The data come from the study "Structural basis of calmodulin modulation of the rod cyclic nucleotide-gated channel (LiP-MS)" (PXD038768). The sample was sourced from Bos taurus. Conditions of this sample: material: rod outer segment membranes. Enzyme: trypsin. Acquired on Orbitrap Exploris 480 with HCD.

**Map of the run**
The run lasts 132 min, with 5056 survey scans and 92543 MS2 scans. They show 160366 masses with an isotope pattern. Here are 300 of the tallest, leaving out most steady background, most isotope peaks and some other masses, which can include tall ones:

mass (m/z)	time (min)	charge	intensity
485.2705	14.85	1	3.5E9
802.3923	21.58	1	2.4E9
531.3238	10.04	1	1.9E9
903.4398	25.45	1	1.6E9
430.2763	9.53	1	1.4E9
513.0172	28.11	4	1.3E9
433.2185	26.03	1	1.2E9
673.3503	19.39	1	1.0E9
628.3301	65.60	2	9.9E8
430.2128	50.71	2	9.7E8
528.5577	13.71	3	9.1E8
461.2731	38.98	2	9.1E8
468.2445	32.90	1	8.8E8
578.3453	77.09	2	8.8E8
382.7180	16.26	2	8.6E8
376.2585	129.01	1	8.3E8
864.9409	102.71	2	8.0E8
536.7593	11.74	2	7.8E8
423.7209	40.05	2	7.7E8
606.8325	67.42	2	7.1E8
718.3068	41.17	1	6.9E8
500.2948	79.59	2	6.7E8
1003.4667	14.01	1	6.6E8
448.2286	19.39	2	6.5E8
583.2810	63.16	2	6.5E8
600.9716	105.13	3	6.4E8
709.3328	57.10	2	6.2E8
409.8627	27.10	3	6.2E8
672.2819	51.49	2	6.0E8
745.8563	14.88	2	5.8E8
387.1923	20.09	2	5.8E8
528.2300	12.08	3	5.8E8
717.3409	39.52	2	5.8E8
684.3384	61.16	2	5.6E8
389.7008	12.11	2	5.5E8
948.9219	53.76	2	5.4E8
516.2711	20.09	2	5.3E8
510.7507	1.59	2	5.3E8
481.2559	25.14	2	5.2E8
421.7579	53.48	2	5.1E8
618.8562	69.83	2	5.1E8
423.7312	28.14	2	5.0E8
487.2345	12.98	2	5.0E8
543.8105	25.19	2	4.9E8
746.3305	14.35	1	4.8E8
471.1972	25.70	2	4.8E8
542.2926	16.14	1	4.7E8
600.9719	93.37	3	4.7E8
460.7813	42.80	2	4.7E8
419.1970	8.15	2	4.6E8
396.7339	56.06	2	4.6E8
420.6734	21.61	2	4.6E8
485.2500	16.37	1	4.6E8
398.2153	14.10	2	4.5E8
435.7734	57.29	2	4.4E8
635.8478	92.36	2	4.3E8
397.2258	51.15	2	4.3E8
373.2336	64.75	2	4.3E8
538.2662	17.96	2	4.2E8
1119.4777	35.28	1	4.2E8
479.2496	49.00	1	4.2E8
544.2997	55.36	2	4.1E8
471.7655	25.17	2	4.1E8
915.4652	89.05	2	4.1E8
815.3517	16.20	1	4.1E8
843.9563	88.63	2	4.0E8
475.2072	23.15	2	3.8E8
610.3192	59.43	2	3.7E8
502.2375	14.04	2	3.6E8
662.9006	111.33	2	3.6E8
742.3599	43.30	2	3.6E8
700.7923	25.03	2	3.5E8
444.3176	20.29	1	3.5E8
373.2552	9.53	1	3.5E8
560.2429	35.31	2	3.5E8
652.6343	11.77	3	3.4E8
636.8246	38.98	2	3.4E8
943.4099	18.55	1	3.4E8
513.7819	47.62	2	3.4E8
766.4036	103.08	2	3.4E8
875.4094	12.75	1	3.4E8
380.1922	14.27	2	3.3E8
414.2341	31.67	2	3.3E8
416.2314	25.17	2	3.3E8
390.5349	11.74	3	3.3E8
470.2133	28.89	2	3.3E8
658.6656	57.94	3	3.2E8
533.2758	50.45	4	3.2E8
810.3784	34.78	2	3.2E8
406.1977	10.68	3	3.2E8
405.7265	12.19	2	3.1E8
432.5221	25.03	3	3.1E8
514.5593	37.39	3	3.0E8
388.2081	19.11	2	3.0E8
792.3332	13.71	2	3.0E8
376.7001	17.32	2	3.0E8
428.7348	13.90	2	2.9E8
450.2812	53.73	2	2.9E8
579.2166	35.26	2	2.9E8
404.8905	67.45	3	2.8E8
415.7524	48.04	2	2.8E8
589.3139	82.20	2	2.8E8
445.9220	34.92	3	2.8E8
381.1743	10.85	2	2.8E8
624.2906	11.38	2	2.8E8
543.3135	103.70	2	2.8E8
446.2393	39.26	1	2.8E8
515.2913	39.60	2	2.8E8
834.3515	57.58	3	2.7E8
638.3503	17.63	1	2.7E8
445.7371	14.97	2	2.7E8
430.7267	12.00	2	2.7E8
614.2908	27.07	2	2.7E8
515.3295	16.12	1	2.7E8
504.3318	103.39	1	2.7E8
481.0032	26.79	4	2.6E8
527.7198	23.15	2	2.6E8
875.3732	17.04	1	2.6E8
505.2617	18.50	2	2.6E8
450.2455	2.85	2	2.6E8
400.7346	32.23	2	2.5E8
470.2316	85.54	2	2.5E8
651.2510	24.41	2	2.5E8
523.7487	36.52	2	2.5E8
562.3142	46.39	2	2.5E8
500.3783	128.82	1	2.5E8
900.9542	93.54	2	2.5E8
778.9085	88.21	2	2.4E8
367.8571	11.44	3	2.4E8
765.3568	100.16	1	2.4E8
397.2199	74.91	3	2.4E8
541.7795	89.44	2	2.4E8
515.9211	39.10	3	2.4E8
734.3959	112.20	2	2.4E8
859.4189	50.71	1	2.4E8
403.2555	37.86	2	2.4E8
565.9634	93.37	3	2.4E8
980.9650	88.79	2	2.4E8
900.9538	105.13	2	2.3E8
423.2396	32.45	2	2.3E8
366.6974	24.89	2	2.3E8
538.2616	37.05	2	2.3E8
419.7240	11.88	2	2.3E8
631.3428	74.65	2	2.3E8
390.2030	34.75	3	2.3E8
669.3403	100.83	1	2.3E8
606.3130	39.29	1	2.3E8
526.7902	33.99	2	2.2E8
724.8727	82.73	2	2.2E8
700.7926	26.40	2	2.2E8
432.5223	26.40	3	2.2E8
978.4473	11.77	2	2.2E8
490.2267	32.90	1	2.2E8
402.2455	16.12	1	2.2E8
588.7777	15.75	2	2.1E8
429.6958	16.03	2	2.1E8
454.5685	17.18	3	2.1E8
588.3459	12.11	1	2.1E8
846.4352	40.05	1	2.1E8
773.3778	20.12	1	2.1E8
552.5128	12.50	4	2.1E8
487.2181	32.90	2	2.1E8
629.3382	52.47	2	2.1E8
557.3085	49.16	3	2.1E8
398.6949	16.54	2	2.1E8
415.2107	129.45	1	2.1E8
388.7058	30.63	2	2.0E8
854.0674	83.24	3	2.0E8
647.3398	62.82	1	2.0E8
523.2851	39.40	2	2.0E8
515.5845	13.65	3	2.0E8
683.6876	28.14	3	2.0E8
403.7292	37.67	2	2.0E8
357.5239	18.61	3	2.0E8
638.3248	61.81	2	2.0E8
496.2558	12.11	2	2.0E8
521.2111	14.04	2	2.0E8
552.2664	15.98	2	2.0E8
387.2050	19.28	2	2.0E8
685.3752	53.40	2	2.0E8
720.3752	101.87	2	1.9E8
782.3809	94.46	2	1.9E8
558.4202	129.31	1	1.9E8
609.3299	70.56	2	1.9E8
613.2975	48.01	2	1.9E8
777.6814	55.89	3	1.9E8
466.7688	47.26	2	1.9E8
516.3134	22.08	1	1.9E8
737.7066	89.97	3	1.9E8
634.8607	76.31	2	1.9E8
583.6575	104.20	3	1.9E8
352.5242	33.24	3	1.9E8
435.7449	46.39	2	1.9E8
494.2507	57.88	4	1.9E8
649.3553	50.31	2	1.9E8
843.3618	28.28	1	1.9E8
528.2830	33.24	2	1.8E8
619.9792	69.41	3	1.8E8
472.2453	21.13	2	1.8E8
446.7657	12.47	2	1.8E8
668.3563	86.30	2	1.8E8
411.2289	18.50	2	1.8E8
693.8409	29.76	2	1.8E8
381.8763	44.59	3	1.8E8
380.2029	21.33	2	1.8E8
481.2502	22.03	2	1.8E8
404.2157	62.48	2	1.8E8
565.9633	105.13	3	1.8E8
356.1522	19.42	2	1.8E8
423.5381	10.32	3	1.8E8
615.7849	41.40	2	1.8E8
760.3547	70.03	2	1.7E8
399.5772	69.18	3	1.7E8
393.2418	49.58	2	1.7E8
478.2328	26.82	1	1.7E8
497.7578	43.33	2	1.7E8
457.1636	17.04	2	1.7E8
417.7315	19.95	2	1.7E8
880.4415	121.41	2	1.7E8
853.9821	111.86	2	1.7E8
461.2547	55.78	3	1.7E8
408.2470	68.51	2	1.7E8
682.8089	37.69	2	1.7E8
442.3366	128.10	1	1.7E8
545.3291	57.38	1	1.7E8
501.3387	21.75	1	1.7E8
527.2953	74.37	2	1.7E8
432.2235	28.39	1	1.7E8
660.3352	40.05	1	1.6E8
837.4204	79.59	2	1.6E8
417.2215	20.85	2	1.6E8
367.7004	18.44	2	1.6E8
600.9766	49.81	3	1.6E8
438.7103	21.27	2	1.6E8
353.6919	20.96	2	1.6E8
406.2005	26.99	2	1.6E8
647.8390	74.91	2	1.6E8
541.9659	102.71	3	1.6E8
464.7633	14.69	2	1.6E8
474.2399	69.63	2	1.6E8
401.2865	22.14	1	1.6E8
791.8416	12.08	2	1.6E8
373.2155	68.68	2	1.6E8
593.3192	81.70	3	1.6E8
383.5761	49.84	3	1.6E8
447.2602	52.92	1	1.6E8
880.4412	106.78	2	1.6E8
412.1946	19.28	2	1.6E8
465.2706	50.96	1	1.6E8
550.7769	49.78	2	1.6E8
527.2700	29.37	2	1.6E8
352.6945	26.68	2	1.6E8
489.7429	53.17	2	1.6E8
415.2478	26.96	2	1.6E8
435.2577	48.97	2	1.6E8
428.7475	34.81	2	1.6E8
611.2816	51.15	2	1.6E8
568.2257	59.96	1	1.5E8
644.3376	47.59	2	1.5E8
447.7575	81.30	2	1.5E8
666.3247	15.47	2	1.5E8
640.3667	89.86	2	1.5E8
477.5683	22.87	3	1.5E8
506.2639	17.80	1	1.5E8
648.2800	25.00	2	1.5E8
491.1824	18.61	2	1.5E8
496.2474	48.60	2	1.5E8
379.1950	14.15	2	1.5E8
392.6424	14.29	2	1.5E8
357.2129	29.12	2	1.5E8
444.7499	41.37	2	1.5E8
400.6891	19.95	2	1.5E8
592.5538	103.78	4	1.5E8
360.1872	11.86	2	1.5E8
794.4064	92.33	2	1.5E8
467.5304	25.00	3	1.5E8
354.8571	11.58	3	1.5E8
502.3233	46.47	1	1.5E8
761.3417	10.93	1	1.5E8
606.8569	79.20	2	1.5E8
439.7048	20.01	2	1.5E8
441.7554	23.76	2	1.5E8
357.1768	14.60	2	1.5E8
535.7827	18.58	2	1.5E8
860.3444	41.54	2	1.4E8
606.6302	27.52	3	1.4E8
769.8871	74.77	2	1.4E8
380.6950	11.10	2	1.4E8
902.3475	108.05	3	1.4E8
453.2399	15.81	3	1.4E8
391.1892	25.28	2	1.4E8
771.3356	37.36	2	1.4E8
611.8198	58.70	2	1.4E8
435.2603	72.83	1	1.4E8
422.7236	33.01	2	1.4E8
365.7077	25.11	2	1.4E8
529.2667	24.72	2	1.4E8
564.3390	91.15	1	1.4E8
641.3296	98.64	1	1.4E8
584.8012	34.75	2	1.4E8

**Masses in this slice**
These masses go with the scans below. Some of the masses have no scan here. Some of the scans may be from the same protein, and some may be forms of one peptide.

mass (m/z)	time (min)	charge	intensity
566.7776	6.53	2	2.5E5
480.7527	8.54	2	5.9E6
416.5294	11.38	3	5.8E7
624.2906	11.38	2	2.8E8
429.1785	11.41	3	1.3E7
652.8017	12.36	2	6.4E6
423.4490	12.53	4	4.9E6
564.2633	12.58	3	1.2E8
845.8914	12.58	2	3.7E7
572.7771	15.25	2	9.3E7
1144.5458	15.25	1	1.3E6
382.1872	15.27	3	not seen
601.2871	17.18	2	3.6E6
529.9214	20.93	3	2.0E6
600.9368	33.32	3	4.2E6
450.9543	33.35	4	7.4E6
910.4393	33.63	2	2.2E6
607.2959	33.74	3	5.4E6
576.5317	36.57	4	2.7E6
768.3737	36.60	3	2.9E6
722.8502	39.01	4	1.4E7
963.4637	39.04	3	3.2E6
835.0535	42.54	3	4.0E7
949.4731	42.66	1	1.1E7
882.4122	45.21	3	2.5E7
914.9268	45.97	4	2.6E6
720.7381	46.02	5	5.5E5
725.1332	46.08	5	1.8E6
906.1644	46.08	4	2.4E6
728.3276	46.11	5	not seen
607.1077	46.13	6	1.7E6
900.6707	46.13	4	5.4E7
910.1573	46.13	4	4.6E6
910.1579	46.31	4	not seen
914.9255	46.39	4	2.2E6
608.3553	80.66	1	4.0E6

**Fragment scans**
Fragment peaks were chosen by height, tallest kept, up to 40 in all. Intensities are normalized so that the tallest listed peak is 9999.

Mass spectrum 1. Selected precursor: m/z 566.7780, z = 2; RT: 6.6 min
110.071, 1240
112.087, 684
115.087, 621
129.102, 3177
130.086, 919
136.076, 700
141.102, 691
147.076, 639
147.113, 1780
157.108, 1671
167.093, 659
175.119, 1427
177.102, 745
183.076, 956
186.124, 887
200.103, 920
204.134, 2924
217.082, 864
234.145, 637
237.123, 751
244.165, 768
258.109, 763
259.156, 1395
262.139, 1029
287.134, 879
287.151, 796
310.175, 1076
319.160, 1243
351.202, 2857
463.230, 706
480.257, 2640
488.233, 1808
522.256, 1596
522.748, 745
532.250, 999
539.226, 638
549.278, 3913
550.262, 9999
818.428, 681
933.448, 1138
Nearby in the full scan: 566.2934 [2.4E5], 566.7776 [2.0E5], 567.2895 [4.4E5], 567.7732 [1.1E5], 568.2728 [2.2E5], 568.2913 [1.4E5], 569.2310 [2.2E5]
Matched peaks:
147.113,y1
262.139,y2
488.233,y4
818.428,y7
933.448,y8
200.103,b2
129.102,y1-H2O
130.086,y1-NH3
522.256,y9-H2O++
522.748,y9-NH3++
183.076,b2-NH3
287.134,a3
Match: AQDTTKPEDK (99%)

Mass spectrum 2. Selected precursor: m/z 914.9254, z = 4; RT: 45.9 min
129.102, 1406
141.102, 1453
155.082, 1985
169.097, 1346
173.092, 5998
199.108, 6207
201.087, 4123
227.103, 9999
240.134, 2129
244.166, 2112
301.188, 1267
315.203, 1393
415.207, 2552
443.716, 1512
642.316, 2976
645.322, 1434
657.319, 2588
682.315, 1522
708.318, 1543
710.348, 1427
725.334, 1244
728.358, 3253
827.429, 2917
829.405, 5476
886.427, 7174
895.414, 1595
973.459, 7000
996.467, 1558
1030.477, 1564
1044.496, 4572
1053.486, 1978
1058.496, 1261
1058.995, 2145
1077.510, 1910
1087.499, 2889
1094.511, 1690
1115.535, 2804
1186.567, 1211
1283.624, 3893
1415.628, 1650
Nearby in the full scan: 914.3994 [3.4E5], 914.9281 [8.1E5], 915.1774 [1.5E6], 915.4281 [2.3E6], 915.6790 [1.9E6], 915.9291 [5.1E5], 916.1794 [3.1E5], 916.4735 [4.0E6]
Matched peaks: -
Match: unidentified

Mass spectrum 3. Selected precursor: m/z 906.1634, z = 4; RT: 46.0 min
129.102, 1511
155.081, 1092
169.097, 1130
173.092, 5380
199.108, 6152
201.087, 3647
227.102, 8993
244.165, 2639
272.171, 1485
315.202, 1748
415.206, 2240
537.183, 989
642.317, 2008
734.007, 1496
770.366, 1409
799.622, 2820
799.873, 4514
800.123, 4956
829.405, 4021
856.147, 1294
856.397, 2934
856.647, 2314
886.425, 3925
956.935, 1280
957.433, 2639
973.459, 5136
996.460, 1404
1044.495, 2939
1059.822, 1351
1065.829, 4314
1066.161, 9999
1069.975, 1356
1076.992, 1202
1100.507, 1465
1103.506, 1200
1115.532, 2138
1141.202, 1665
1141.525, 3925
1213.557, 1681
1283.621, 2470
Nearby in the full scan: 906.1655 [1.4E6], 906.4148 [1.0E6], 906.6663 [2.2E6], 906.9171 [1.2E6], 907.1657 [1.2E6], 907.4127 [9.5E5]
Matched peaks: -
Match: unassigned

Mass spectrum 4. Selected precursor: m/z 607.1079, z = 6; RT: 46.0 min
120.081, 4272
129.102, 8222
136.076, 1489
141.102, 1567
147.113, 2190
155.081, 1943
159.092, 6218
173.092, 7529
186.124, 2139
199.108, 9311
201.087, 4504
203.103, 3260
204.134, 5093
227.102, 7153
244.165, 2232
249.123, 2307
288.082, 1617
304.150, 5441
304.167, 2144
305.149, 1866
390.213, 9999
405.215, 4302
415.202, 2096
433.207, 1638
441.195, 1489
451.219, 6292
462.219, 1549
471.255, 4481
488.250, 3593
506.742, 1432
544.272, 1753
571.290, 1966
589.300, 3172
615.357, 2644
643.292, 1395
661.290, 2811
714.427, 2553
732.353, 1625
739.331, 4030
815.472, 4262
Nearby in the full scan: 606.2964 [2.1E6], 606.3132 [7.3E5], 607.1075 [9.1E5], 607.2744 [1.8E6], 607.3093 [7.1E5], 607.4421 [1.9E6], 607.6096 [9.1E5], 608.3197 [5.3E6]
Matched peaks:
147.113,y1
244.165,y2
544.272,y6
732.353,y8
415.202,y9++
739.331,y23+++
201.087,b2
129.102,y1-H2O
173.092,a2
Match: AEPEPTEGAEGKPEPPKDAEQEPAAASGPSTGGDAPK, carrying a calcium ion in place of two protons (+37.947 Da) at an undetermined site (40%)

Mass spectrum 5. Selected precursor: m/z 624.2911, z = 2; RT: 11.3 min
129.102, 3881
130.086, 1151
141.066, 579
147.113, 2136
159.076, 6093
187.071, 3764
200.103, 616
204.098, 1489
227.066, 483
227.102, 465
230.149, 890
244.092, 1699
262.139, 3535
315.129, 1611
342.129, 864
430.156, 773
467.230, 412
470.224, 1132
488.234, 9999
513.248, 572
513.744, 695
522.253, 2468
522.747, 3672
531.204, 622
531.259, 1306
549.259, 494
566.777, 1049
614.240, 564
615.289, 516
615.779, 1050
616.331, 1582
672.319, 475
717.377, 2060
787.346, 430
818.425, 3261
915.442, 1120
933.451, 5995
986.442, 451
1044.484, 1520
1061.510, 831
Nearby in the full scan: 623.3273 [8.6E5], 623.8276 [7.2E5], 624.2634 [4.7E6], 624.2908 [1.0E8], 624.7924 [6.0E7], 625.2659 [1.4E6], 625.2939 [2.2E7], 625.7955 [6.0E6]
Against scan 1, the neutral mass is about 115.03 Da heavier. The peaks in common include scan 1's y1, y2, y4, y7 and y8. Moved by the same mass: scan 1's b2 to 315.129 (b3 here).
Matched peaks:
147.113,y1
262.139,y2
488.234,y4
616.331,y5
717.377,y6
818.425,y7
933.451,y8
467.230,y8++
1061.510,y9
531.259,y9++
566.777,y10++
187.071,b2
315.129,b3
430.156,b4
531.204,b5
986.442,b9
129.102,y1-H2O
130.086,y1-NH3
470.224,y4-H2O
915.442,y8-H2O
1044.484,y9-NH3
522.253,y9-H2O++
522.747,y9-NH3++
614.240,b6-H2O
159.076,a2
615.289,p-H2O++
615.779,p-NH3++
200.103,AQ internal
227.102,PE internal
230.149,TK internal
244.092,QD internal
342.129,PED internal
Match: DAQDTTKPEDK (99%)

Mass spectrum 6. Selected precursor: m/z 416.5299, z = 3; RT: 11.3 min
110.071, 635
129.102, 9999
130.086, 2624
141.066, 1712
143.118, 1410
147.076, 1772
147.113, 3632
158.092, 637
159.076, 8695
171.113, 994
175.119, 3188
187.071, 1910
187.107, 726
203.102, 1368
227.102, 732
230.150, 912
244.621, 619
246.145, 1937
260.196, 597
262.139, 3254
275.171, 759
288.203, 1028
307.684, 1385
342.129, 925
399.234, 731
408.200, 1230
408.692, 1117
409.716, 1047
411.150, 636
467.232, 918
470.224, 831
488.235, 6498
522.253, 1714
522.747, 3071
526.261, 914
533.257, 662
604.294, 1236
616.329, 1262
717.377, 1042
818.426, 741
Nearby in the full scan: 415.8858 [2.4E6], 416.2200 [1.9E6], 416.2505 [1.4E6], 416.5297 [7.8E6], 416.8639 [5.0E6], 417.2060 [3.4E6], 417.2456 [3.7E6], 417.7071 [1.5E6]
Same neutral mass as scan 5, at another charge and at about the same time. The peaks in common include that scan's b2, y1, y2, y4, y5, y6, y7 and y8++.
Matched peaks:
147.113,y1
262.139,y2
488.235,y4
244.621,y4++
616.329,y5
717.377,y6
818.426,y7
409.716,y7++
467.232,y8++
187.071,b2
129.102,y1-H2O
130.086,y1-NH3
470.224,y4-H2O
522.253,y9-H2O++
522.747,y9-NH3++
159.076,a2
203.102,TT internal
227.102,PE internal
230.150,TK internal
342.129,PED internal
Match: DAQDTTKPEDK (99%)

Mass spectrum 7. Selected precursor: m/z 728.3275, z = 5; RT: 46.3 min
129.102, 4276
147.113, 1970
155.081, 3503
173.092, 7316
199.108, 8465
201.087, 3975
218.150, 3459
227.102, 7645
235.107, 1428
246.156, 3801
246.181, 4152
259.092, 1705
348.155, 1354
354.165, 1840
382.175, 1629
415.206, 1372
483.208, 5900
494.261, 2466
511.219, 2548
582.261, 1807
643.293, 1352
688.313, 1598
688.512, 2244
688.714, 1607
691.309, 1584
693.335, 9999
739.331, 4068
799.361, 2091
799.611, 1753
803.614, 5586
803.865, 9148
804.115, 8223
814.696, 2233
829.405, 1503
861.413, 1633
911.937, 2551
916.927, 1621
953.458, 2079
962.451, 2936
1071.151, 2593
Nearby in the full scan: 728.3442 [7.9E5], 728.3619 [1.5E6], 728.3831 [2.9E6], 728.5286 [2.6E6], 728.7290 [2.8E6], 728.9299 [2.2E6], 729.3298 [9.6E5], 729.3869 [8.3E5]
Matched peaks:
147.113,y1
829.405,y9
415.206,y9++
739.331,y23+++
814.696,y25+++
1071.151,y33+++
688.313,y35^5
201.087,b2
129.102,y1-H2O
173.092,a2
688.512,y35^5 iso1
688.714,y35^5 iso2
Match: AEPEPTEGAEGKPEPPKDAEQEPAAASGPSTGGDAPK plus a calcium ion in place of two protons (+37.947 Da), site not determined (40%)

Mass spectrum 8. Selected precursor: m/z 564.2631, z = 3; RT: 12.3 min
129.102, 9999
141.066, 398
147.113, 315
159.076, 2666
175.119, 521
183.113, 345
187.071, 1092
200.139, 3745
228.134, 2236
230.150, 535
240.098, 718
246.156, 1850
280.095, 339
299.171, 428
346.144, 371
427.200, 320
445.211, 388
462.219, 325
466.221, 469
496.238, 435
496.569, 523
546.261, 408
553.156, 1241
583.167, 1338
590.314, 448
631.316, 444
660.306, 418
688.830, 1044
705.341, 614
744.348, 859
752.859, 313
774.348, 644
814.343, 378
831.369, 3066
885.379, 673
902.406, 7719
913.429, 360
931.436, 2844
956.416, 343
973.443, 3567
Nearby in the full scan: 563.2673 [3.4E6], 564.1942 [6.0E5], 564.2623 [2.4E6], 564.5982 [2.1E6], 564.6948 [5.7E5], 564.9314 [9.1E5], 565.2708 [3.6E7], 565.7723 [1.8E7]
Relative to scan 6, the neutral mass is about 443.20 Da heavier. Shared peaks include scan 6's b2 and y1. Moved by the same mass, divided by the ion's charge: that scan's y2 to 705.341 (y6 here), y4 to 931.436 (y8 here), y4++ to 466.221 (y8++ here), y7++ to 631.316 (y11++ here), y8++ to 688.830 (y12++ here).
Matched peaks:
147.113,y1
462.219,y4
590.314,y5
705.341,y6
931.436,y8
466.221,y8++
631.316,y11++
688.830,y12++
752.859,y13++
187.071,b2
129.102,y1-H2O
913.429,y8-H2O
744.348,y13-NH3++
159.076,a2
Match: DAQDTTKPEDKEGEK (99%)

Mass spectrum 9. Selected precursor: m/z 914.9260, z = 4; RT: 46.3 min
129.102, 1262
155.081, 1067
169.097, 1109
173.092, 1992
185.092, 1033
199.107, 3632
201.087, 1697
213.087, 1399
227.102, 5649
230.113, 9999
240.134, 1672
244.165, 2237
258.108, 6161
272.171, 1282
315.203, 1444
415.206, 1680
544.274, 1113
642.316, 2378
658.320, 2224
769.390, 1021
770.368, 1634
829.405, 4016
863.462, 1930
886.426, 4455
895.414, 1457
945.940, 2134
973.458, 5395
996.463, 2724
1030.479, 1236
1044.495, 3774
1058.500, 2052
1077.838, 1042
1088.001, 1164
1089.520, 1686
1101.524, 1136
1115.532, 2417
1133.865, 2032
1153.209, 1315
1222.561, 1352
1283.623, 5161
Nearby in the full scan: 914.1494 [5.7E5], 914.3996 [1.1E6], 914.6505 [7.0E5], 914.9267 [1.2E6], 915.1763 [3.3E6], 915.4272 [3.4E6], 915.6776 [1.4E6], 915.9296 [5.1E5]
Matched peaks: -
Match: no reliable match

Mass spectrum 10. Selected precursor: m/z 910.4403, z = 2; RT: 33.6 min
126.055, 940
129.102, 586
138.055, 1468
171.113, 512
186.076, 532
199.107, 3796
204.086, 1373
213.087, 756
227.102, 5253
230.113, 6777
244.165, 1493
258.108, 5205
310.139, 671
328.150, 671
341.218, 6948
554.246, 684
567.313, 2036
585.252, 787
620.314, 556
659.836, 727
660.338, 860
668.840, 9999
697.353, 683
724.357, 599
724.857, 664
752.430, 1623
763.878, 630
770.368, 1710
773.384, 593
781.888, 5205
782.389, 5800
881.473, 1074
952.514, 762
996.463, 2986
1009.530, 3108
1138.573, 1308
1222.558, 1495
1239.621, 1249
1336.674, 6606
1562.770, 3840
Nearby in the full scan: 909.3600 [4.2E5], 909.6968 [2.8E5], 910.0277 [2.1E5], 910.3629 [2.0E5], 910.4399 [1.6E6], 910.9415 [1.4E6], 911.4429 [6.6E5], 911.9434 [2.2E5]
Matched peaks:
244.165,y2
341.218,y3
567.313,y5
752.430,y7
881.473,y8
952.514,y9
1009.530,y10
1138.573,y11
1239.621,y12
620.314,y12++
1336.674,y13
668.840,y13++
1562.770,y15
781.888,y15++
258.108,b2
129.102,y1-H2O
659.836,y13-H2O++
724.357,y14-H2O++
230.113,a2
171.113,PT-CO internal
199.107,PT internal
227.102,EP internal
310.139,EPT-H2O internal
328.150,EPT internal
554.246,PEPTE internal
585.252,PTEGAE internal
660.338,y13-H2O++ iso1
724.857,y14-H2O++ iso1
782.389,y15++ iso1
Match: [+57.0215]-AEPEPTEGAEGKPEPPK (50%) or AE[+57.0215]PEPTEGAEGKPEPPK (20%)
Same sequence; the site is what is uncertain.

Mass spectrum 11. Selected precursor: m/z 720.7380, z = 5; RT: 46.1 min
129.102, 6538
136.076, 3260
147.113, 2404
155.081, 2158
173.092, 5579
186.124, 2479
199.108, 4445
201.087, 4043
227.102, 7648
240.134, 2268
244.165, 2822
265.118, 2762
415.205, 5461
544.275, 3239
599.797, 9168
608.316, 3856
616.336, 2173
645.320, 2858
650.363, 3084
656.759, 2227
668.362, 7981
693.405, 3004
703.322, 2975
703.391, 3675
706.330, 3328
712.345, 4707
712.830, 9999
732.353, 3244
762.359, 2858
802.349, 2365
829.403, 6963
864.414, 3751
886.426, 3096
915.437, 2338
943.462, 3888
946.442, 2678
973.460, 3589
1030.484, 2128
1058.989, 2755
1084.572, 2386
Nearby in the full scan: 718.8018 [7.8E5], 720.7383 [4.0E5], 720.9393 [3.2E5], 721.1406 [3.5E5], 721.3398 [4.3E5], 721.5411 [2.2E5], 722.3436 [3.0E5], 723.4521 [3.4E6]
Matched peaks:
147.113,y1
244.165,y2
544.275,y6
645.320,y7
732.353,y8
829.403,y9
415.205,y9++
886.426,y10
973.460,y11
201.087,b2
1030.484,b20++
129.102,y1-H2O
762.359,y17-NH3++
864.414,b17-NH3++
173.092,a2
240.134,PAA internal
Match: AEPEPTEGAEGKPEPPKDAEQEPAAASGPSTGGDAPK (90%)

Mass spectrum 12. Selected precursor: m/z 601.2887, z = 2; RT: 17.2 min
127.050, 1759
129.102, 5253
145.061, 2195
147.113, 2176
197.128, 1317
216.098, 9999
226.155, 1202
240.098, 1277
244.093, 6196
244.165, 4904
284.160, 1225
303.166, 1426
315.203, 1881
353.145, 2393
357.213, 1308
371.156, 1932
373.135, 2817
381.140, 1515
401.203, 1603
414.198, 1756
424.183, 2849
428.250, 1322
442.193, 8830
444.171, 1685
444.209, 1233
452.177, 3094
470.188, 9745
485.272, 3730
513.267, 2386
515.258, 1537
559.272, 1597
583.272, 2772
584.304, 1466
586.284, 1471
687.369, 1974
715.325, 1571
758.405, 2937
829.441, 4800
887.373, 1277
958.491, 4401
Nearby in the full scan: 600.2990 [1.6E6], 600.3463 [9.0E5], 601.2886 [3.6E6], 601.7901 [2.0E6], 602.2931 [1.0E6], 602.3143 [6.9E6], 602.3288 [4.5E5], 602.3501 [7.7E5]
Matched peaks:
147.113,y1
244.165,y2
315.203,y3
559.272,y5
687.369,y6
758.405,y7
829.441,y8
958.491,y9
244.093,b2
373.135,b3
444.171,b4
887.373,b8
129.102,y1-H2O
226.155,y2-H2O
145.061,a1
216.098,a2
444.209,AKED internal
Match: [+57.0215]-DAEAAKEDAPK (60%) or D[+57.0215]AEAAKEDAPK (15%)
Same sequence; the site is what is uncertain.

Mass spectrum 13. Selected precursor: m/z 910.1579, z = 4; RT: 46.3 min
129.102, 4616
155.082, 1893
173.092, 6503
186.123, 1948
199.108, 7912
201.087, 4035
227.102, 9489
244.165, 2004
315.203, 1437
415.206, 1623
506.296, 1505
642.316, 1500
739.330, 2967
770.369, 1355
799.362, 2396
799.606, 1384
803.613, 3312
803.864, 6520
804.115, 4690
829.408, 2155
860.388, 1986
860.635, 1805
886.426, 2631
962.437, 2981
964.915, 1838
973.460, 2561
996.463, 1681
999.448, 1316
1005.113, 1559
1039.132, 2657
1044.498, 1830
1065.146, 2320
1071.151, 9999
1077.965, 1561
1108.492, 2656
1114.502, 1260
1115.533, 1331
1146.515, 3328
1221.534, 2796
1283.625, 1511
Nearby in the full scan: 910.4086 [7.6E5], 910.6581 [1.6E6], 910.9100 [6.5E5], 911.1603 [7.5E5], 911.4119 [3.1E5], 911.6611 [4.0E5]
Matched peaks:
244.165,y2
315.203,y3
829.408,y9
415.206,y9++
886.426,y10
973.460,y11
1044.498,y12
1115.533,y13
1283.625,y15
642.316,y15++
1108.492,y23++
739.330,y23+++
1221.534,y25++
1005.113,y31+++
1071.151,y33+++
1146.515,y35+++
201.087,b2
129.102,y1-H2O
173.092,a2
155.082,GP internal
186.123,GK internal
199.108,PT internal
227.102,EP internal
Match: AEPEPTEGAEGKPEPPKDAEQEPAAASGPSTGGDAPK and a calcium ion in place of two protons (+37.947 Da), position not fixed by the fragments (40%)

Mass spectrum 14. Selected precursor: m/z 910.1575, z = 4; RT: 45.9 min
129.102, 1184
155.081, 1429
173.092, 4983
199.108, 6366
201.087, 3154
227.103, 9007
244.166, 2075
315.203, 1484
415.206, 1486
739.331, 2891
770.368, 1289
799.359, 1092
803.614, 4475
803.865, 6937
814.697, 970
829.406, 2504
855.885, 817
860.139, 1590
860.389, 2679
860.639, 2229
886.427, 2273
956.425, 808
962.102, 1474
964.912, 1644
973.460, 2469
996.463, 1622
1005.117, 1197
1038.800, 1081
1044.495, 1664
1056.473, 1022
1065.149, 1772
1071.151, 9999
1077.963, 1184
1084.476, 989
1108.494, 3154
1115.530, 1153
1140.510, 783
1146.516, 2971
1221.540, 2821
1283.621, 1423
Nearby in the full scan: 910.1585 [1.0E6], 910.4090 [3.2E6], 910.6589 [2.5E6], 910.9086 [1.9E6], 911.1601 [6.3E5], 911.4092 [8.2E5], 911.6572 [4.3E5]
Matched peaks:
244.166,y2
315.203,y3
829.406,y9
415.206,y9++
886.427,y10
973.460,y11
1044.495,y12
1115.530,y13
1283.621,y15
1108.494,y23++
739.331,y23+++
1221.540,y25++
814.697,y25+++
962.102,y30+++
1005.117,y31+++
1038.800,y32+++
1071.151,y33+++
1146.516,y35+++
860.139,y35++++
201.087,b2
129.102,y1-H2O
956.425,y11-NH3
173.092,a2
155.081,GP internal
199.108,PT internal
227.103,EP internal
860.389,y35++++ iso1
860.639,y35++++ iso2
Match: AEPEPTEGAEGKPEPPKDAEQEPAAASGPSTGGDAPK and a calcium ion in place of two protons (+37.947 Da), position not fixed by the fragments (40%)

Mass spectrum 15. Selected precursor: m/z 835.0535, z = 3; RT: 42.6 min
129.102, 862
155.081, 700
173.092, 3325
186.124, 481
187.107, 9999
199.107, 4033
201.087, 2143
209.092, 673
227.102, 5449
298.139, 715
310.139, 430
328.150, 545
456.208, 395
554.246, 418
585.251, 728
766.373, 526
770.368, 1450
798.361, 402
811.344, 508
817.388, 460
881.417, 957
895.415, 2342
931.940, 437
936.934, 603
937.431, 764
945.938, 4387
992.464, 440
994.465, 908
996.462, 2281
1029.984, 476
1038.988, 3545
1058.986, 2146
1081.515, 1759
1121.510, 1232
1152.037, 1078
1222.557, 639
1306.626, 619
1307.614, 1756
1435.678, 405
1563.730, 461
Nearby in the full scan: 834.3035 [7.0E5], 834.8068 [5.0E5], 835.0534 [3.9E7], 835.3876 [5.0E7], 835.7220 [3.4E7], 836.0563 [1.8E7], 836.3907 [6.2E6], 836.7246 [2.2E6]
Matched peaks:
187.107,y2
1081.515,y10
1307.614,y12
1038.988,y20++
1152.037,y22++
201.087,b2
298.139,b3
811.344,b8
1029.984,y20-H2O++
173.092,a2
186.124,GK internal
199.107,PT internal
209.092,EP-H2O internal
227.102,EP internal
310.139,EPT-H2O internal
328.150,EPT internal
456.208,PTEGA internal
554.246,PEPTE internal
585.251,PTEGAE internal
Match: AEPEPTEGAEGKPEPPKDAEQEPA (90%)

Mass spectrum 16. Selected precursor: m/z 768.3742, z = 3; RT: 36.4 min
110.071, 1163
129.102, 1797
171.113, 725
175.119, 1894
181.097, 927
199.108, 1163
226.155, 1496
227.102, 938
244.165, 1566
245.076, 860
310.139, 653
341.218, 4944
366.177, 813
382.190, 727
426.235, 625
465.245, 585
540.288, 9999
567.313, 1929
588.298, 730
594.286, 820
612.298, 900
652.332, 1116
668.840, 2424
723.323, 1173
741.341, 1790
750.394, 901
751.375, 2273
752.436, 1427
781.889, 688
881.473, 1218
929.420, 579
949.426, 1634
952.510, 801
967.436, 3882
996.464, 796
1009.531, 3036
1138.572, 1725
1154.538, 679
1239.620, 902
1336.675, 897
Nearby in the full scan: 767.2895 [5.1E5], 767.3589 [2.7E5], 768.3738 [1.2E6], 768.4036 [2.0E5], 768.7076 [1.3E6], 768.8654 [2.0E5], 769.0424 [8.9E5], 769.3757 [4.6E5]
Matched peaks:
244.165,y2
341.218,y3
171.113,y3++
567.313,y5
752.436,y7
881.473,y8
952.510,y9
1009.531,y10
1138.572,y11
1239.620,y12
1336.675,y13
668.840,y13++
781.889,y15++
245.076,b2
612.298,b6
741.341,b7
967.436,b9
129.102,y1-H2O
226.155,y2-H2O
594.286,b6-H2O
949.426,b9-H2O
181.097,PT-H2O internal
199.108,PT internal
227.102,EP internal
426.235,PKAE internal
652.332,PKAEPE internal
Match: EDAPKAEPEPTEGAEGKPEPPK (99%)

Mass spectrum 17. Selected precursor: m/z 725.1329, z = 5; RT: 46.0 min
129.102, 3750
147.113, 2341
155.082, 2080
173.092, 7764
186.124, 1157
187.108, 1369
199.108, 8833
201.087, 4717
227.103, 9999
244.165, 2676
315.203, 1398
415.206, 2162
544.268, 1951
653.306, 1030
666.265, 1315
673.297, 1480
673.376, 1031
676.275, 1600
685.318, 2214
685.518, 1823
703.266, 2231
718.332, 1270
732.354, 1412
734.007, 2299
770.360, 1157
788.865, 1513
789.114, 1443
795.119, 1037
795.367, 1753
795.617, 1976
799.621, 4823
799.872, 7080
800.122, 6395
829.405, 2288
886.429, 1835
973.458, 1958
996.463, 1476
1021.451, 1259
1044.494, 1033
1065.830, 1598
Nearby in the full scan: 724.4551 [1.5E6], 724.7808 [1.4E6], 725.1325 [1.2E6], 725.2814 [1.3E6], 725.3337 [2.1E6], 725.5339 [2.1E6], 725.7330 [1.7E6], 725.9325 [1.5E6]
Matched peaks:
147.113,y1
244.165,y2
315.203,y3
544.268,y6
732.354,y8
829.405,y9
415.206,y9++
886.429,y10
973.458,y11
1044.494,y12
734.007,y23+++
1065.830,y33+++
201.087,b2
129.102,y1-H2O
799.872,b16-H2O++
173.092,a2
Match: AEPEPTEGAEGKPEPPKDAEQEPAAASGPSTGGDAPK, carrying a sodium ion in place of a proton (+21.982 Da) at an undetermined site (40%)

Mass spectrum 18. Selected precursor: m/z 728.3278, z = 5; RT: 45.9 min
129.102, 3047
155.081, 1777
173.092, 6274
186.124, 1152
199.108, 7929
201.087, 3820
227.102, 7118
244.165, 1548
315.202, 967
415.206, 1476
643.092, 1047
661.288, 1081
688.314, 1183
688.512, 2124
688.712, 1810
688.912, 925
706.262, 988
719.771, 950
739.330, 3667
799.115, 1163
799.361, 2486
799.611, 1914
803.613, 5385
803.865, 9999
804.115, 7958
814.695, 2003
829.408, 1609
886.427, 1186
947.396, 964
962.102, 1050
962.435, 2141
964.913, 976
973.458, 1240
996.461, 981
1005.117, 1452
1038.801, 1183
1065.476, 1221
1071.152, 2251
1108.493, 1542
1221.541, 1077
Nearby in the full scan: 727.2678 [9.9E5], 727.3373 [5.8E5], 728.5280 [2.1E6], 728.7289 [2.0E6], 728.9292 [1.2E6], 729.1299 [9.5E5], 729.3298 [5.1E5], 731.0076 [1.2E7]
Matched peaks:
244.165,y2
315.202,y3
829.408,y9
415.206,y9++
886.427,y10
973.458,y11
947.396,y20++
1108.493,y23++
739.330,y23+++
1221.541,y25++
814.695,y25+++
962.102,y30+++
1005.117,y31+++
1038.801,y32+++
1071.152,y33+++
688.314,y35^5
201.087,b2
129.102,y1-H2O
173.092,a2
688.512,y35^5 iso1
688.712,y35^5 iso2
688.912,y35^5 iso3
962.435,y30+++ iso1
Match: AEPEPTEGAEGKPEPPKDAEQEPAAASGPSTGGDAPK with a calcium ion in place of two protons (+37.947 Da); the site is not settled (40%)

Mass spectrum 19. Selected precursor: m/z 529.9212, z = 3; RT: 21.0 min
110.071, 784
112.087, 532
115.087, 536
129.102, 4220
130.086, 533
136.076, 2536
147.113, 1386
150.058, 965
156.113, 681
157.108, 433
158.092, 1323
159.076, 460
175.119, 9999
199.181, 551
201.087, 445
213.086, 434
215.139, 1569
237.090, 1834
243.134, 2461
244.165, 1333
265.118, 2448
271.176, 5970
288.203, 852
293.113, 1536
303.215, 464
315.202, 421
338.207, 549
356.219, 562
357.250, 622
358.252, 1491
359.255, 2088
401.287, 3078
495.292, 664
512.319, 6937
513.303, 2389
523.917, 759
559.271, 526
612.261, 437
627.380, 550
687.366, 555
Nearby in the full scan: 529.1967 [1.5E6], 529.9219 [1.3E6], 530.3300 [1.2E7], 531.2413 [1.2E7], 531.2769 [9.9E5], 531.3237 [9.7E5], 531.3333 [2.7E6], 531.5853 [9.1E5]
Matched peaks:
147.113,y1
244.165,y2
315.202,y3
559.271,y5
687.366,y6
129.102,y1-H2O
130.086,y1-NH3
612.261,b6-H2O
159.076,a2
523.917,p-H2O+++
Match: EGEKDAEAAKEDAPK (90%)

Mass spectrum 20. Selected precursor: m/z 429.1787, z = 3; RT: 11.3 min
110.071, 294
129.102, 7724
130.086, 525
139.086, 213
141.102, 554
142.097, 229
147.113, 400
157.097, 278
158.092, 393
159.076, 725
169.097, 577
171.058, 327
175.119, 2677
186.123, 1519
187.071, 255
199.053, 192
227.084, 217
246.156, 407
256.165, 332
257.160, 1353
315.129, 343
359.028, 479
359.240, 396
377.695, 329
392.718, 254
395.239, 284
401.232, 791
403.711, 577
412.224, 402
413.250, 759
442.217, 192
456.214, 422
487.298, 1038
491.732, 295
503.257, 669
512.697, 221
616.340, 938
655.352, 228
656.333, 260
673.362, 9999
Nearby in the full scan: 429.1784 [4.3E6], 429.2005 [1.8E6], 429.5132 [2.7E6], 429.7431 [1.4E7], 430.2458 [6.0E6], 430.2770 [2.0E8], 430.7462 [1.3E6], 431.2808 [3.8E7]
Matched peaks:
147.113,y1
187.071,b2
315.129,b3
512.697,b9++
129.102,y1-H2O
130.086,y1-NH3
159.076,a2
Match: DAQDTTKPEDK + a calcium ion in place of two protons (+37.947 Da) (site open) (40%)

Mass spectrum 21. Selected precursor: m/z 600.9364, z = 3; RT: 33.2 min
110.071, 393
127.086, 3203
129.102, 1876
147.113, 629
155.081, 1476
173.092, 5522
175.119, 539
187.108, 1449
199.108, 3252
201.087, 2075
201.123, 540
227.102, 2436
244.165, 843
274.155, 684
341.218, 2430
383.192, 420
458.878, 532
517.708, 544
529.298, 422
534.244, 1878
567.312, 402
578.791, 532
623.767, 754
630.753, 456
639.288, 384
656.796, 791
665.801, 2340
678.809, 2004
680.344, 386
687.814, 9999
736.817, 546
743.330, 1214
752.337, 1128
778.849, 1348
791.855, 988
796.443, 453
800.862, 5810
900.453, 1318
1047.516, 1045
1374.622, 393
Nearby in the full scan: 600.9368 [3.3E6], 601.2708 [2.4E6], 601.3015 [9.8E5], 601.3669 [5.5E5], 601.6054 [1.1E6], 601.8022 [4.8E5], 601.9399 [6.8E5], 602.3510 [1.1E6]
Relative to scan 16, this peptide measures about 502.31 Da lighter. The peaks in common include that scan's y2, y3 and y5.
Matched peaks:
147.113,y1
244.165,y2
341.218,y3
567.312,y5
639.288,y12++
1374.622,y13
687.814,y13++
752.337,y14++
800.862,y15++
534.244,y15+++
201.087,b2
129.102,y1-H2O
678.809,y13-H2O++
743.330,y14-H2O++
791.855,y15-H2O++
173.092,a2
199.108,PT internal
227.102,EP internal
Match: AEPEPTEGAEGKPEPPK with a calcium ion in place of two protons (+37.947 Da); the site is not settled (90%)

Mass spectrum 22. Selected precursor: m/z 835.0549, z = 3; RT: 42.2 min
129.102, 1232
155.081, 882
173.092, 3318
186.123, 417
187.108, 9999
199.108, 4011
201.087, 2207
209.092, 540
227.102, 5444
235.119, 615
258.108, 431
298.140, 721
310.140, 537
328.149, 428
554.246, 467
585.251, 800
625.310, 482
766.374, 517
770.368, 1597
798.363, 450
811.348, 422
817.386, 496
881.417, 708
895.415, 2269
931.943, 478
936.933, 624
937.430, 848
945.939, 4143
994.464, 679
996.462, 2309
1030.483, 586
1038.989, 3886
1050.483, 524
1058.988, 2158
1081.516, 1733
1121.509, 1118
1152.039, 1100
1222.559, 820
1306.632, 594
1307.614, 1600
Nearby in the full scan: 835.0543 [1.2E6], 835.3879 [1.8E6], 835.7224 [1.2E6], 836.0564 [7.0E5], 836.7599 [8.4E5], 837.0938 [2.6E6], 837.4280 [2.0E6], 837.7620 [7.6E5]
The same precursor as scan 15 and at about the same time. Recurring here: that scan's b2, b3, b8, y2, y10, y12, y20++ and y22++.
Matched peaks:
187.108,y2
1081.516,y10
1307.614,y12
1038.989,y20++
1152.039,y22++
201.087,b2
298.140,b3
811.348,b8
1030.483,b20++
173.092,a2
186.123,GK internal
199.108,PT internal
209.092,EP-H2O internal
227.102,EP internal
258.108,EQ internal
310.140,EPT-H2O internal
328.149,EPT internal
554.246,PEPTE internal
585.251,PTEGAE internal
Match: AEPEPTEGAEGKPEPPKDAEQEPA (90%)

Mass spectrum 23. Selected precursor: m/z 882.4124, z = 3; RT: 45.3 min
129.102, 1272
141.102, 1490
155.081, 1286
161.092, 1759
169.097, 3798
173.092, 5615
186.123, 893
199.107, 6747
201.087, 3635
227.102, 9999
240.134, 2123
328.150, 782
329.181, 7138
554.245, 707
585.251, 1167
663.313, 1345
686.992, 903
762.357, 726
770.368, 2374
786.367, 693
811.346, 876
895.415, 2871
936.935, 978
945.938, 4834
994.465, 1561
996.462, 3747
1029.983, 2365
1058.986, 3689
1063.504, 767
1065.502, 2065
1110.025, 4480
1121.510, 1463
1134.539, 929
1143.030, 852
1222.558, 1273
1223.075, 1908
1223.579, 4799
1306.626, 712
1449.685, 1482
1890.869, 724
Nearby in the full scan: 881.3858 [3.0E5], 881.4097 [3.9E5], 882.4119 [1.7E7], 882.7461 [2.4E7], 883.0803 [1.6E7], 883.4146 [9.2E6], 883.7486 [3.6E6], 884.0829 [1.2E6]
Against scan 22, this peptide measures about 142.07 Da heavier. The peaks in common include scan 22's b2 and b8. Shifted by that mass, divided by the ion's charge: scan 22's y2 to 329.181 (y4 here), y10 to 1223.579 (y12 here), y12 to 1449.685 (y14 here), y20++ to 1110.025 (y22++ here), y22++ to 1223.075 (y24++ here).
Matched peaks:
161.092,y2
329.181,y4
786.367,y8
1223.579,y12
1449.685,y14
1110.025,y22++
1223.075,y24++
201.087,b2
811.346,b8
173.092,a2
240.134,PAA internal
328.150,EPT internal
554.245,PEPTE internal
585.251,PTEGAE internal
Match: AEPEPTEGAEGKPEPPKDAEQEPAAA (90%)

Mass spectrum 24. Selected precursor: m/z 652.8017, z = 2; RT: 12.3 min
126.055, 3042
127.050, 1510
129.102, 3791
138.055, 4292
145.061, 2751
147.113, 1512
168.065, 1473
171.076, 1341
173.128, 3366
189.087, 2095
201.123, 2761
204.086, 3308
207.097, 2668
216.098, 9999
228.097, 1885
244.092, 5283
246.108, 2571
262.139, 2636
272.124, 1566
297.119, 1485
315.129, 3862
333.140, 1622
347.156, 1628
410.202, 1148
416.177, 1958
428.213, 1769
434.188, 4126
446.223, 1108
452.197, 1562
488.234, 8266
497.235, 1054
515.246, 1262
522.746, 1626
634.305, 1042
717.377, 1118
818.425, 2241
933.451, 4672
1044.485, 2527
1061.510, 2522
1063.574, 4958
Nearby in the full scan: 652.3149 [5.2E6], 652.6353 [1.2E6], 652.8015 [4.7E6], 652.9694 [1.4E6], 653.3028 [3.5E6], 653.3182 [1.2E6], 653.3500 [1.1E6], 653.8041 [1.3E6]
Matched peaks:
147.113,y1
262.139,y2
488.234,y4
717.377,y6
818.425,y7
933.451,y8
1061.510,y9
244.092,b2
129.102,y1-H2O
1044.485,y9-NH3
522.746,y9-NH3++
145.061,a1
216.098,a2
315.129,AQD internal
416.177,AQDT internal
446.223,DTTK internal
Match: [+57.0215]-DAQDTTKPEDK (45%) or D[+57.0215]AQDTTKPEDK (25%)
Same sequence; the site is what is uncertain.

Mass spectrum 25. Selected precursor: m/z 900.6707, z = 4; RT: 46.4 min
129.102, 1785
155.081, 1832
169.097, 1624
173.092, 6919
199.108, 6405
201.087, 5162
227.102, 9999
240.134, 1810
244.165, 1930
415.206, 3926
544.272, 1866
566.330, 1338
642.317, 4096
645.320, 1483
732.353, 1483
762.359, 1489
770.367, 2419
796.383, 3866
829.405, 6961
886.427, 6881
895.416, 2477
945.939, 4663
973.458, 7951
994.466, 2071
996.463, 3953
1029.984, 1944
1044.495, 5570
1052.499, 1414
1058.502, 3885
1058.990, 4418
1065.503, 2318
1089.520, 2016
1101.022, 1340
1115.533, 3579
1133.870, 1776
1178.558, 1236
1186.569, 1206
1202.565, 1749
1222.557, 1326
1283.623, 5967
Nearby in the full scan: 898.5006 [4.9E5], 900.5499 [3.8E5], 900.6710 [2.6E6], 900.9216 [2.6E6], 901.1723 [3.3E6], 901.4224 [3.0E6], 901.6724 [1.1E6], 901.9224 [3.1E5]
The same neutral mass as scan 11, at another charge and at about the same time. Recurring here: that scan's y2, y6, y7, y8, y9, y9++, y10 and y11.
Matched peaks:
244.165,y2
544.272,y6
645.320,y7
732.353,y8
829.405,y9
415.206,y9++
886.427,y10
973.458,y11
1044.495,y12
1115.533,y13
1186.569,y14
1283.623,y15
642.317,y15++
1089.520,y23++
1202.565,y25++
1058.502,y33+++
1133.870,y35+++
201.087,b2
129.102,y1-H2O
762.359,y17-NH3++
173.092,a2
155.081,GP internal
169.097,PA internal
199.108,PT internal
227.102,EP internal
240.134,PAA internal
Match: AEPEPTEGAEGKPEPPKDAEQEPAAASGPSTGGDAPK (90%)

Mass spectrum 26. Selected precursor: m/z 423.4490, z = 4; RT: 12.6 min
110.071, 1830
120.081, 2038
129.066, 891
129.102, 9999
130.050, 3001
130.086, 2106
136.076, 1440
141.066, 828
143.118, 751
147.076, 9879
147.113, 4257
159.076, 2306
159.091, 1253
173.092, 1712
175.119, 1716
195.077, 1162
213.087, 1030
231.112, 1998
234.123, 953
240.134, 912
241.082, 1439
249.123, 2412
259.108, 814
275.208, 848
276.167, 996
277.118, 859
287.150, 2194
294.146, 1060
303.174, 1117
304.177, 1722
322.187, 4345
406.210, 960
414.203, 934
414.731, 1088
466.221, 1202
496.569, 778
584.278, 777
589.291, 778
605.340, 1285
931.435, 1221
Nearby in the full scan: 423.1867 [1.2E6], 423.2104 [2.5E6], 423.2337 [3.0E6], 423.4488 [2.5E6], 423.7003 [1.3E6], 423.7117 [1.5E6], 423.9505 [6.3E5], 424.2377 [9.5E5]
The same neutral mass as scan 8, in a different charge state and at about the same time. Recurring here: scan 8's y1, y8 and y8++.
Matched peaks:
147.113,y1
931.435,y8
466.221,y8++
129.102,y1-H2O
130.086,y1-NH3
287.150,y5-NH3++
159.076,a2
Match: DAQDTTKPEDKEGEK (60%)

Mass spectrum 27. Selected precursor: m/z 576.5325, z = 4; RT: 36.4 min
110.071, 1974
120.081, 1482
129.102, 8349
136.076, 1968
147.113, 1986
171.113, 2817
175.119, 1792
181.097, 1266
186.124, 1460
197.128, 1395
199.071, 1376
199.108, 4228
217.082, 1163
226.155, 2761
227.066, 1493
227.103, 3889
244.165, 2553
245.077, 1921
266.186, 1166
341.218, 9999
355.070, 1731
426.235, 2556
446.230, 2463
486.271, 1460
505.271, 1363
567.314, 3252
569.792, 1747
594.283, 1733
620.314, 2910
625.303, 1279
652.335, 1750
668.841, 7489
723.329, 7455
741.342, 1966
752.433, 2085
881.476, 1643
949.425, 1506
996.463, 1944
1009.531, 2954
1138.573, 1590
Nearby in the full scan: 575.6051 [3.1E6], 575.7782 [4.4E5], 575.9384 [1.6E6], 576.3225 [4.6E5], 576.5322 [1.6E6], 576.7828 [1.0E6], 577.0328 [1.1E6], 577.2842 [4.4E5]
The same neutral mass as scan 16, at another charge and at about the same time. The peaks in common include scan 16's y3, y3++, y5, y7, y8, y10, y11 and y13++.
Matched peaks:
147.113,y1
244.165,y2
341.218,y3
171.113,y3++
567.314,y5
752.433,y7
881.476,y8
1009.531,y10
505.271,y10++
1138.573,y11
569.792,y11++
620.314,y12++
668.841,y13++
446.230,y13+++
245.077,b2
741.342,b7
129.102,y1-H2O
226.155,y2-H2O
227.066,b2-H2O
594.283,b6-H2O
723.329,b7-H2O
949.425,b9-H2O
217.082,a2
181.097,PT-H2O internal
186.124,GK internal
199.108,PT internal
227.103,EP internal
426.235,PKAE internal
Match: EDAPKAEPEPTEGAEGKPEPPK (99%)

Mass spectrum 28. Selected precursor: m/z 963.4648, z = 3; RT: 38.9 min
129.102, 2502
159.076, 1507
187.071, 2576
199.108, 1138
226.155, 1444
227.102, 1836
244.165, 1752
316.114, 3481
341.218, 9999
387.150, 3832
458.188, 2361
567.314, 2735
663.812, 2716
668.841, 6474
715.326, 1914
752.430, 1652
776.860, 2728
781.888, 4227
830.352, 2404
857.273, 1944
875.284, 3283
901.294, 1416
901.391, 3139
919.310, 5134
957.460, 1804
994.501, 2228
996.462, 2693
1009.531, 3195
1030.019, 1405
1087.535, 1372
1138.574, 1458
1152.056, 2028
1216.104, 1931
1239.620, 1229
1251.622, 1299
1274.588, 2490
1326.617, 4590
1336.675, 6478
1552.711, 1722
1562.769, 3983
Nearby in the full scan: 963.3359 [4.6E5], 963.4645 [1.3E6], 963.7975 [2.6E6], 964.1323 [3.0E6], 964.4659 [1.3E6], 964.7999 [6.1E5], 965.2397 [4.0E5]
Relative to scan 27, the neutral mass is about 585.27 Da heavier. Recurring here: that scan's y2, y3, y5, y7, y10, y11 and y13++. Moved by the same mass: scan 27's b2 to 830.352 (b8 here), b7 to 1326.617 (b13 here).
Matched peaks:
244.165,y2
341.218,y3
567.314,y5
752.430,y7
1009.531,y10
1138.574,y11
1239.620,y12
1336.675,y13
668.841,y13++
1562.769,y15
781.888,y15++
994.501,y19++
1030.019,y20++
1087.535,y21++
1152.056,y22++
1216.104,y23++
1251.622,y24++
187.071,b2
316.114,b3
387.150,b4
458.188,b5
715.326,b7
830.352,b8
901.391,b9
1326.617,b13
663.812,b13++
1552.711,b15
776.860,b15++
1274.588,b25++
129.102,y1-H2O
226.155,y2-H2O
159.076,a2
957.460,p-H2O+++
199.108,PT internal
227.102,EP internal
Match: DAEAAKEDAPKAEPEPTEGAEGKPEPPK (99%)

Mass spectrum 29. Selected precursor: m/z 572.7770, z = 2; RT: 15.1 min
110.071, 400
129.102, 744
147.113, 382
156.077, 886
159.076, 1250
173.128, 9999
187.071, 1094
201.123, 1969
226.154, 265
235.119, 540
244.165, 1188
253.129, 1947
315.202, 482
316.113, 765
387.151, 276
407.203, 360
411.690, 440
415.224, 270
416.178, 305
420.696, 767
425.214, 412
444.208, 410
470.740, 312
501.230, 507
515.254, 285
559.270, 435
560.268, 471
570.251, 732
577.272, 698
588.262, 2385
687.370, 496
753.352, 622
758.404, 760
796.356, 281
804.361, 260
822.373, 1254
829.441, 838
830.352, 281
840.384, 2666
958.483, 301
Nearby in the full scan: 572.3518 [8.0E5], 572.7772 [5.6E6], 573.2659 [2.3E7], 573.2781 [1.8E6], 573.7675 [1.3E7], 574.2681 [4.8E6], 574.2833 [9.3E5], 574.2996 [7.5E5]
Relative to scan 19, this peptide measures about 443.20 Da lighter. Recurring here: scan 19's y1, y2, y3, y5 and y6.
Matched peaks:
147.113,y1
244.165,y2
315.202,y3
559.270,y5
687.370,y6
758.404,y7
829.441,y8
415.224,y8++
958.483,y9
187.071,b2
316.113,b3
387.151,b4
830.352,b8
129.102,y1-H2O
226.154,y2-H2O
470.740,y9-H2O++
159.076,a2
444.208,AKED internal
Match: DAEAAKEDAPK (99%)

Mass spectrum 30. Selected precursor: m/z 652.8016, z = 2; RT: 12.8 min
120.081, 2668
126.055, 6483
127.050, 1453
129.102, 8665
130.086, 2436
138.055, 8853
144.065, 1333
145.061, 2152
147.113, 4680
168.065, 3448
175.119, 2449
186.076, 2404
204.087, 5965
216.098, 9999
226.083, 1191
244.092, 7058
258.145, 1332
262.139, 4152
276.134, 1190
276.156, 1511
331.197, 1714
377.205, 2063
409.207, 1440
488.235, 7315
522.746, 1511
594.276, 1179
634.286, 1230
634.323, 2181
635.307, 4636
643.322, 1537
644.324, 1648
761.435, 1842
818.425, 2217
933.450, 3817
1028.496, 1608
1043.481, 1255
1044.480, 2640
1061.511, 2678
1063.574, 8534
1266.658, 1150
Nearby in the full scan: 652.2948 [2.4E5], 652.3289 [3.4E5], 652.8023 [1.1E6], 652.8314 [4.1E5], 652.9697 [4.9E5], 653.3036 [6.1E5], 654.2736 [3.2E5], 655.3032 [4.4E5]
Matched peaks:
147.113,y1
262.139,y2
488.235,y4
818.425,y7
933.450,y8
1061.511,y9
244.092,b2
129.102,y1-H2O
130.086,y1-NH3
1044.480,y9-NH3
522.746,y9-NH3++
226.083,b2-H2O
145.061,a1
216.098,a2
331.197,TTK internal
Match: [+57.0215]-DAQDTTKPEDK (50%) or D[+57.0215]AQDTTKPEDK (20%)
Same sequence; the site is what is uncertain.

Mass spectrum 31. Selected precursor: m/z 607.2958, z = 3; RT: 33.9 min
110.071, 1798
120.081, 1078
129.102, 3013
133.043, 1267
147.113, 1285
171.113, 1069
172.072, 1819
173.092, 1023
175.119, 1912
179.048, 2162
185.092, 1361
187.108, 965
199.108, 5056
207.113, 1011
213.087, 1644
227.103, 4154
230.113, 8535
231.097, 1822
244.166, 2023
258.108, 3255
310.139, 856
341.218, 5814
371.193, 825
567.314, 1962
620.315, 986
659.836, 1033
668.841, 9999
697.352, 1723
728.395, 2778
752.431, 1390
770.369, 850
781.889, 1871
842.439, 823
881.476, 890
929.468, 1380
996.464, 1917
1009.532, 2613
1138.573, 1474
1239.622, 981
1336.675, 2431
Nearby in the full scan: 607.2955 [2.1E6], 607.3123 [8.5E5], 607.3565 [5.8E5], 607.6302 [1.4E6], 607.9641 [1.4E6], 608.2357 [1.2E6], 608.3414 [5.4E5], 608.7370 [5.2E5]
Compared with scan 21, this peptide measures about 19.08 Da heavier. Recurring here: scan 21's y1, y2, y3 and y5.
Matched peaks:
147.113,y1
244.166,y2
341.218,y3
171.113,y3++
567.314,y5
752.431,y7
881.476,y8
1009.532,y10
1138.573,y11
1239.622,y12
620.315,y12++
1336.675,y13
668.841,y13++
781.889,y15++
258.108,b2
129.102,y1-H2O
659.836,y13-H2O++
230.113,a2
199.108,PT internal
213.087,TE-H2O internal
227.103,EP internal
231.097,TE internal
Match: [+57.0215]-AEPEPTEGAEGKPEPPK (60%) or AE[+57.0215]PEPTEGAEGKPEPPK (10%)
Same sequence; the site is what is uncertain.

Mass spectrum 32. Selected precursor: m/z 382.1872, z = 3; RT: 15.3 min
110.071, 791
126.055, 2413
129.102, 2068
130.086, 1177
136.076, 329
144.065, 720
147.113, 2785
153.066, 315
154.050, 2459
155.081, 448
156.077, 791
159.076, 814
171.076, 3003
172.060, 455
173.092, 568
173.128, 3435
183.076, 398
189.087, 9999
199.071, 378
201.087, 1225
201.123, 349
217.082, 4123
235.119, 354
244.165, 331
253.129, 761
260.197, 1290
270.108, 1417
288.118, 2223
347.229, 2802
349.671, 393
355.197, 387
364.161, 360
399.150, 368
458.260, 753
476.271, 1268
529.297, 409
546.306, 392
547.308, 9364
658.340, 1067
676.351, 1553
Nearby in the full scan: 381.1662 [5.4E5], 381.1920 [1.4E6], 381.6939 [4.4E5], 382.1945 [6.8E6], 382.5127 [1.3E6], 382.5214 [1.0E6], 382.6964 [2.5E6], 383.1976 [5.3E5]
Matched peaks:
147.113,y1
244.165,y2
129.102,y1-H2O
130.086,y1-NH3
159.076,a2
288.118,a3
Match: DAEAAKEDAPK (60%)

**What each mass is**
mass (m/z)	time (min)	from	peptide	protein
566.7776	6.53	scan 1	AQDTTKPEDK	BASP1
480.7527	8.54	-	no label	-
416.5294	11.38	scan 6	DAQDTTKPEDK	BASP1
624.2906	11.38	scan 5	DAQDTTKPEDK	BASP1
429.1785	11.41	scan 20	DAQDTTKPEDK, carrying a calcium ion in place of two protons (+37.947 Da) at an undetermined site (only a guess)	BASP1, if the peptide is right
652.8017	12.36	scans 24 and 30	[+57.0215]-DAQDTTKPEDK (only a guess)	BASP1, if the peptide is right
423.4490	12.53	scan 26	DAQDTTKPEDKEGEK (uncertain)	BASP1, if the peptide is right
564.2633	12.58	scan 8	DAQDTTKPEDKEGEK	BASP1
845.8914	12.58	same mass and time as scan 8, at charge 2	DAQDTTKPEDKEGEK	BASP1
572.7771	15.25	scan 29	DAEAAKEDAPK	BASP1
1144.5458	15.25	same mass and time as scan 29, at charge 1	DAEAAKEDAPK	BASP1
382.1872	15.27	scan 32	DAEAAKEDAPK (uncertain)	BASP1, if the peptide is right
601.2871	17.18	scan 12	[+57.0215]-DAEAAKEDAPK (uncertain)	BASP1, if the peptide is right
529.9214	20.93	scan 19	EGEKDAEAAKEDAPK	BASP1
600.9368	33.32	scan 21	AEPEPTEGAEGKPEPPK plus a calcium ion in place of two protons (+37.947 Da), site not determined	BASP1
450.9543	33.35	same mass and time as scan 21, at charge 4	AEPEPTEGAEGKPEPPK with a calcium ion in place of two protons (+37.947 Da); the site is not settled	BASP1
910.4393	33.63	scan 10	[+57.0215]-AEPEPTEGAEGKPEPPK (only a guess)	BASP1, if the peptide is right
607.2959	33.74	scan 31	[+57.0215]-AEPEPTEGAEGKPEPPK (uncertain)	BASP1, if the peptide is right
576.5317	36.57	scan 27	EDAPKAEPEPTEGAEGKPEPPK	BASP1
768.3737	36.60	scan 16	EDAPKAEPEPTEGAEGKPEPPK	BASP1
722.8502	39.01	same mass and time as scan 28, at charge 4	DAEAAKEDAPKAEPEPTEGAEGKPEPPK	BASP1
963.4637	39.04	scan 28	DAEAAKEDAPKAEPEPTEGAEGKPEPPK	BASP1
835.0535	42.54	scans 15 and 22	AEPEPTEGAEGKPEPPKDAEQEPA	BASP1
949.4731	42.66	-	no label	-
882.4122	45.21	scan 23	AEPEPTEGAEGKPEPPKDAEQEPAAA	BASP1
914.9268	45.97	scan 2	no label	-
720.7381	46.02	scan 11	AEPEPTEGAEGKPEPPKDAEQEPAAASGPSTGGDAPK	BASP1
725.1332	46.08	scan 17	AEPEPTEGAEGKPEPPKDAEQEPAAASGPSTGGDAPK, carrying a sodium ion in place of a proton (+21.982 Da) at an undetermined site (only a guess)	BASP1, if the peptide is right
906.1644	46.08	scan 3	no label	-
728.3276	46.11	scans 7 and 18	AEPEPTEGAEGKPEPPKDAEQEPAAASGPSTGGDAPK with a calcium ion in place of two protons (+37.947 Da); the site is not settled (only a guess)	BASP1, if the peptide is right
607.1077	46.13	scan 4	AEPEPTEGAEGKPEPPKDAEQEPAAASGPSTGGDAPK with a calcium ion in place of two protons (+37.947 Da) (unlocalised) (only a guess)	BASP1, if the peptide is right
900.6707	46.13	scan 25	AEPEPTEGAEGKPEPPKDAEQEPAAASGPSTGGDAPK	BASP1
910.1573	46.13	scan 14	AEPEPTEGAEGKPEPPKDAEQEPAAASGPSTGGDAPK and a calcium ion in place of two protons (+37.947 Da), position not fixed by the fragments (only a guess)	BASP1, if the peptide is right
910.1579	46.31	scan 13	AEPEPTEGAEGKPEPPKDAEQEPAAASGPSTGGDAPK with a calcium ion in place of two protons (+37.947 Da); the site is not settled (only a guess)	BASP1, if the peptide is right
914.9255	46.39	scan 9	no label	-
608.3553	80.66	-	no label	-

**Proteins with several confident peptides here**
- Scans 1, 5, 6, 8, 11, 15, 16, 19, 21, 22, 23, 25, 27, 28 and 29: 11 peptides of Brain acid soluble protein 1 (BASP1, P80724). These scans cover residues 62-124 of its 227 residues. Scans 4, 7, 10, 12, 13, 14, 17, 18, 20, 24, 26, 30, 31 and 32 may belong here too.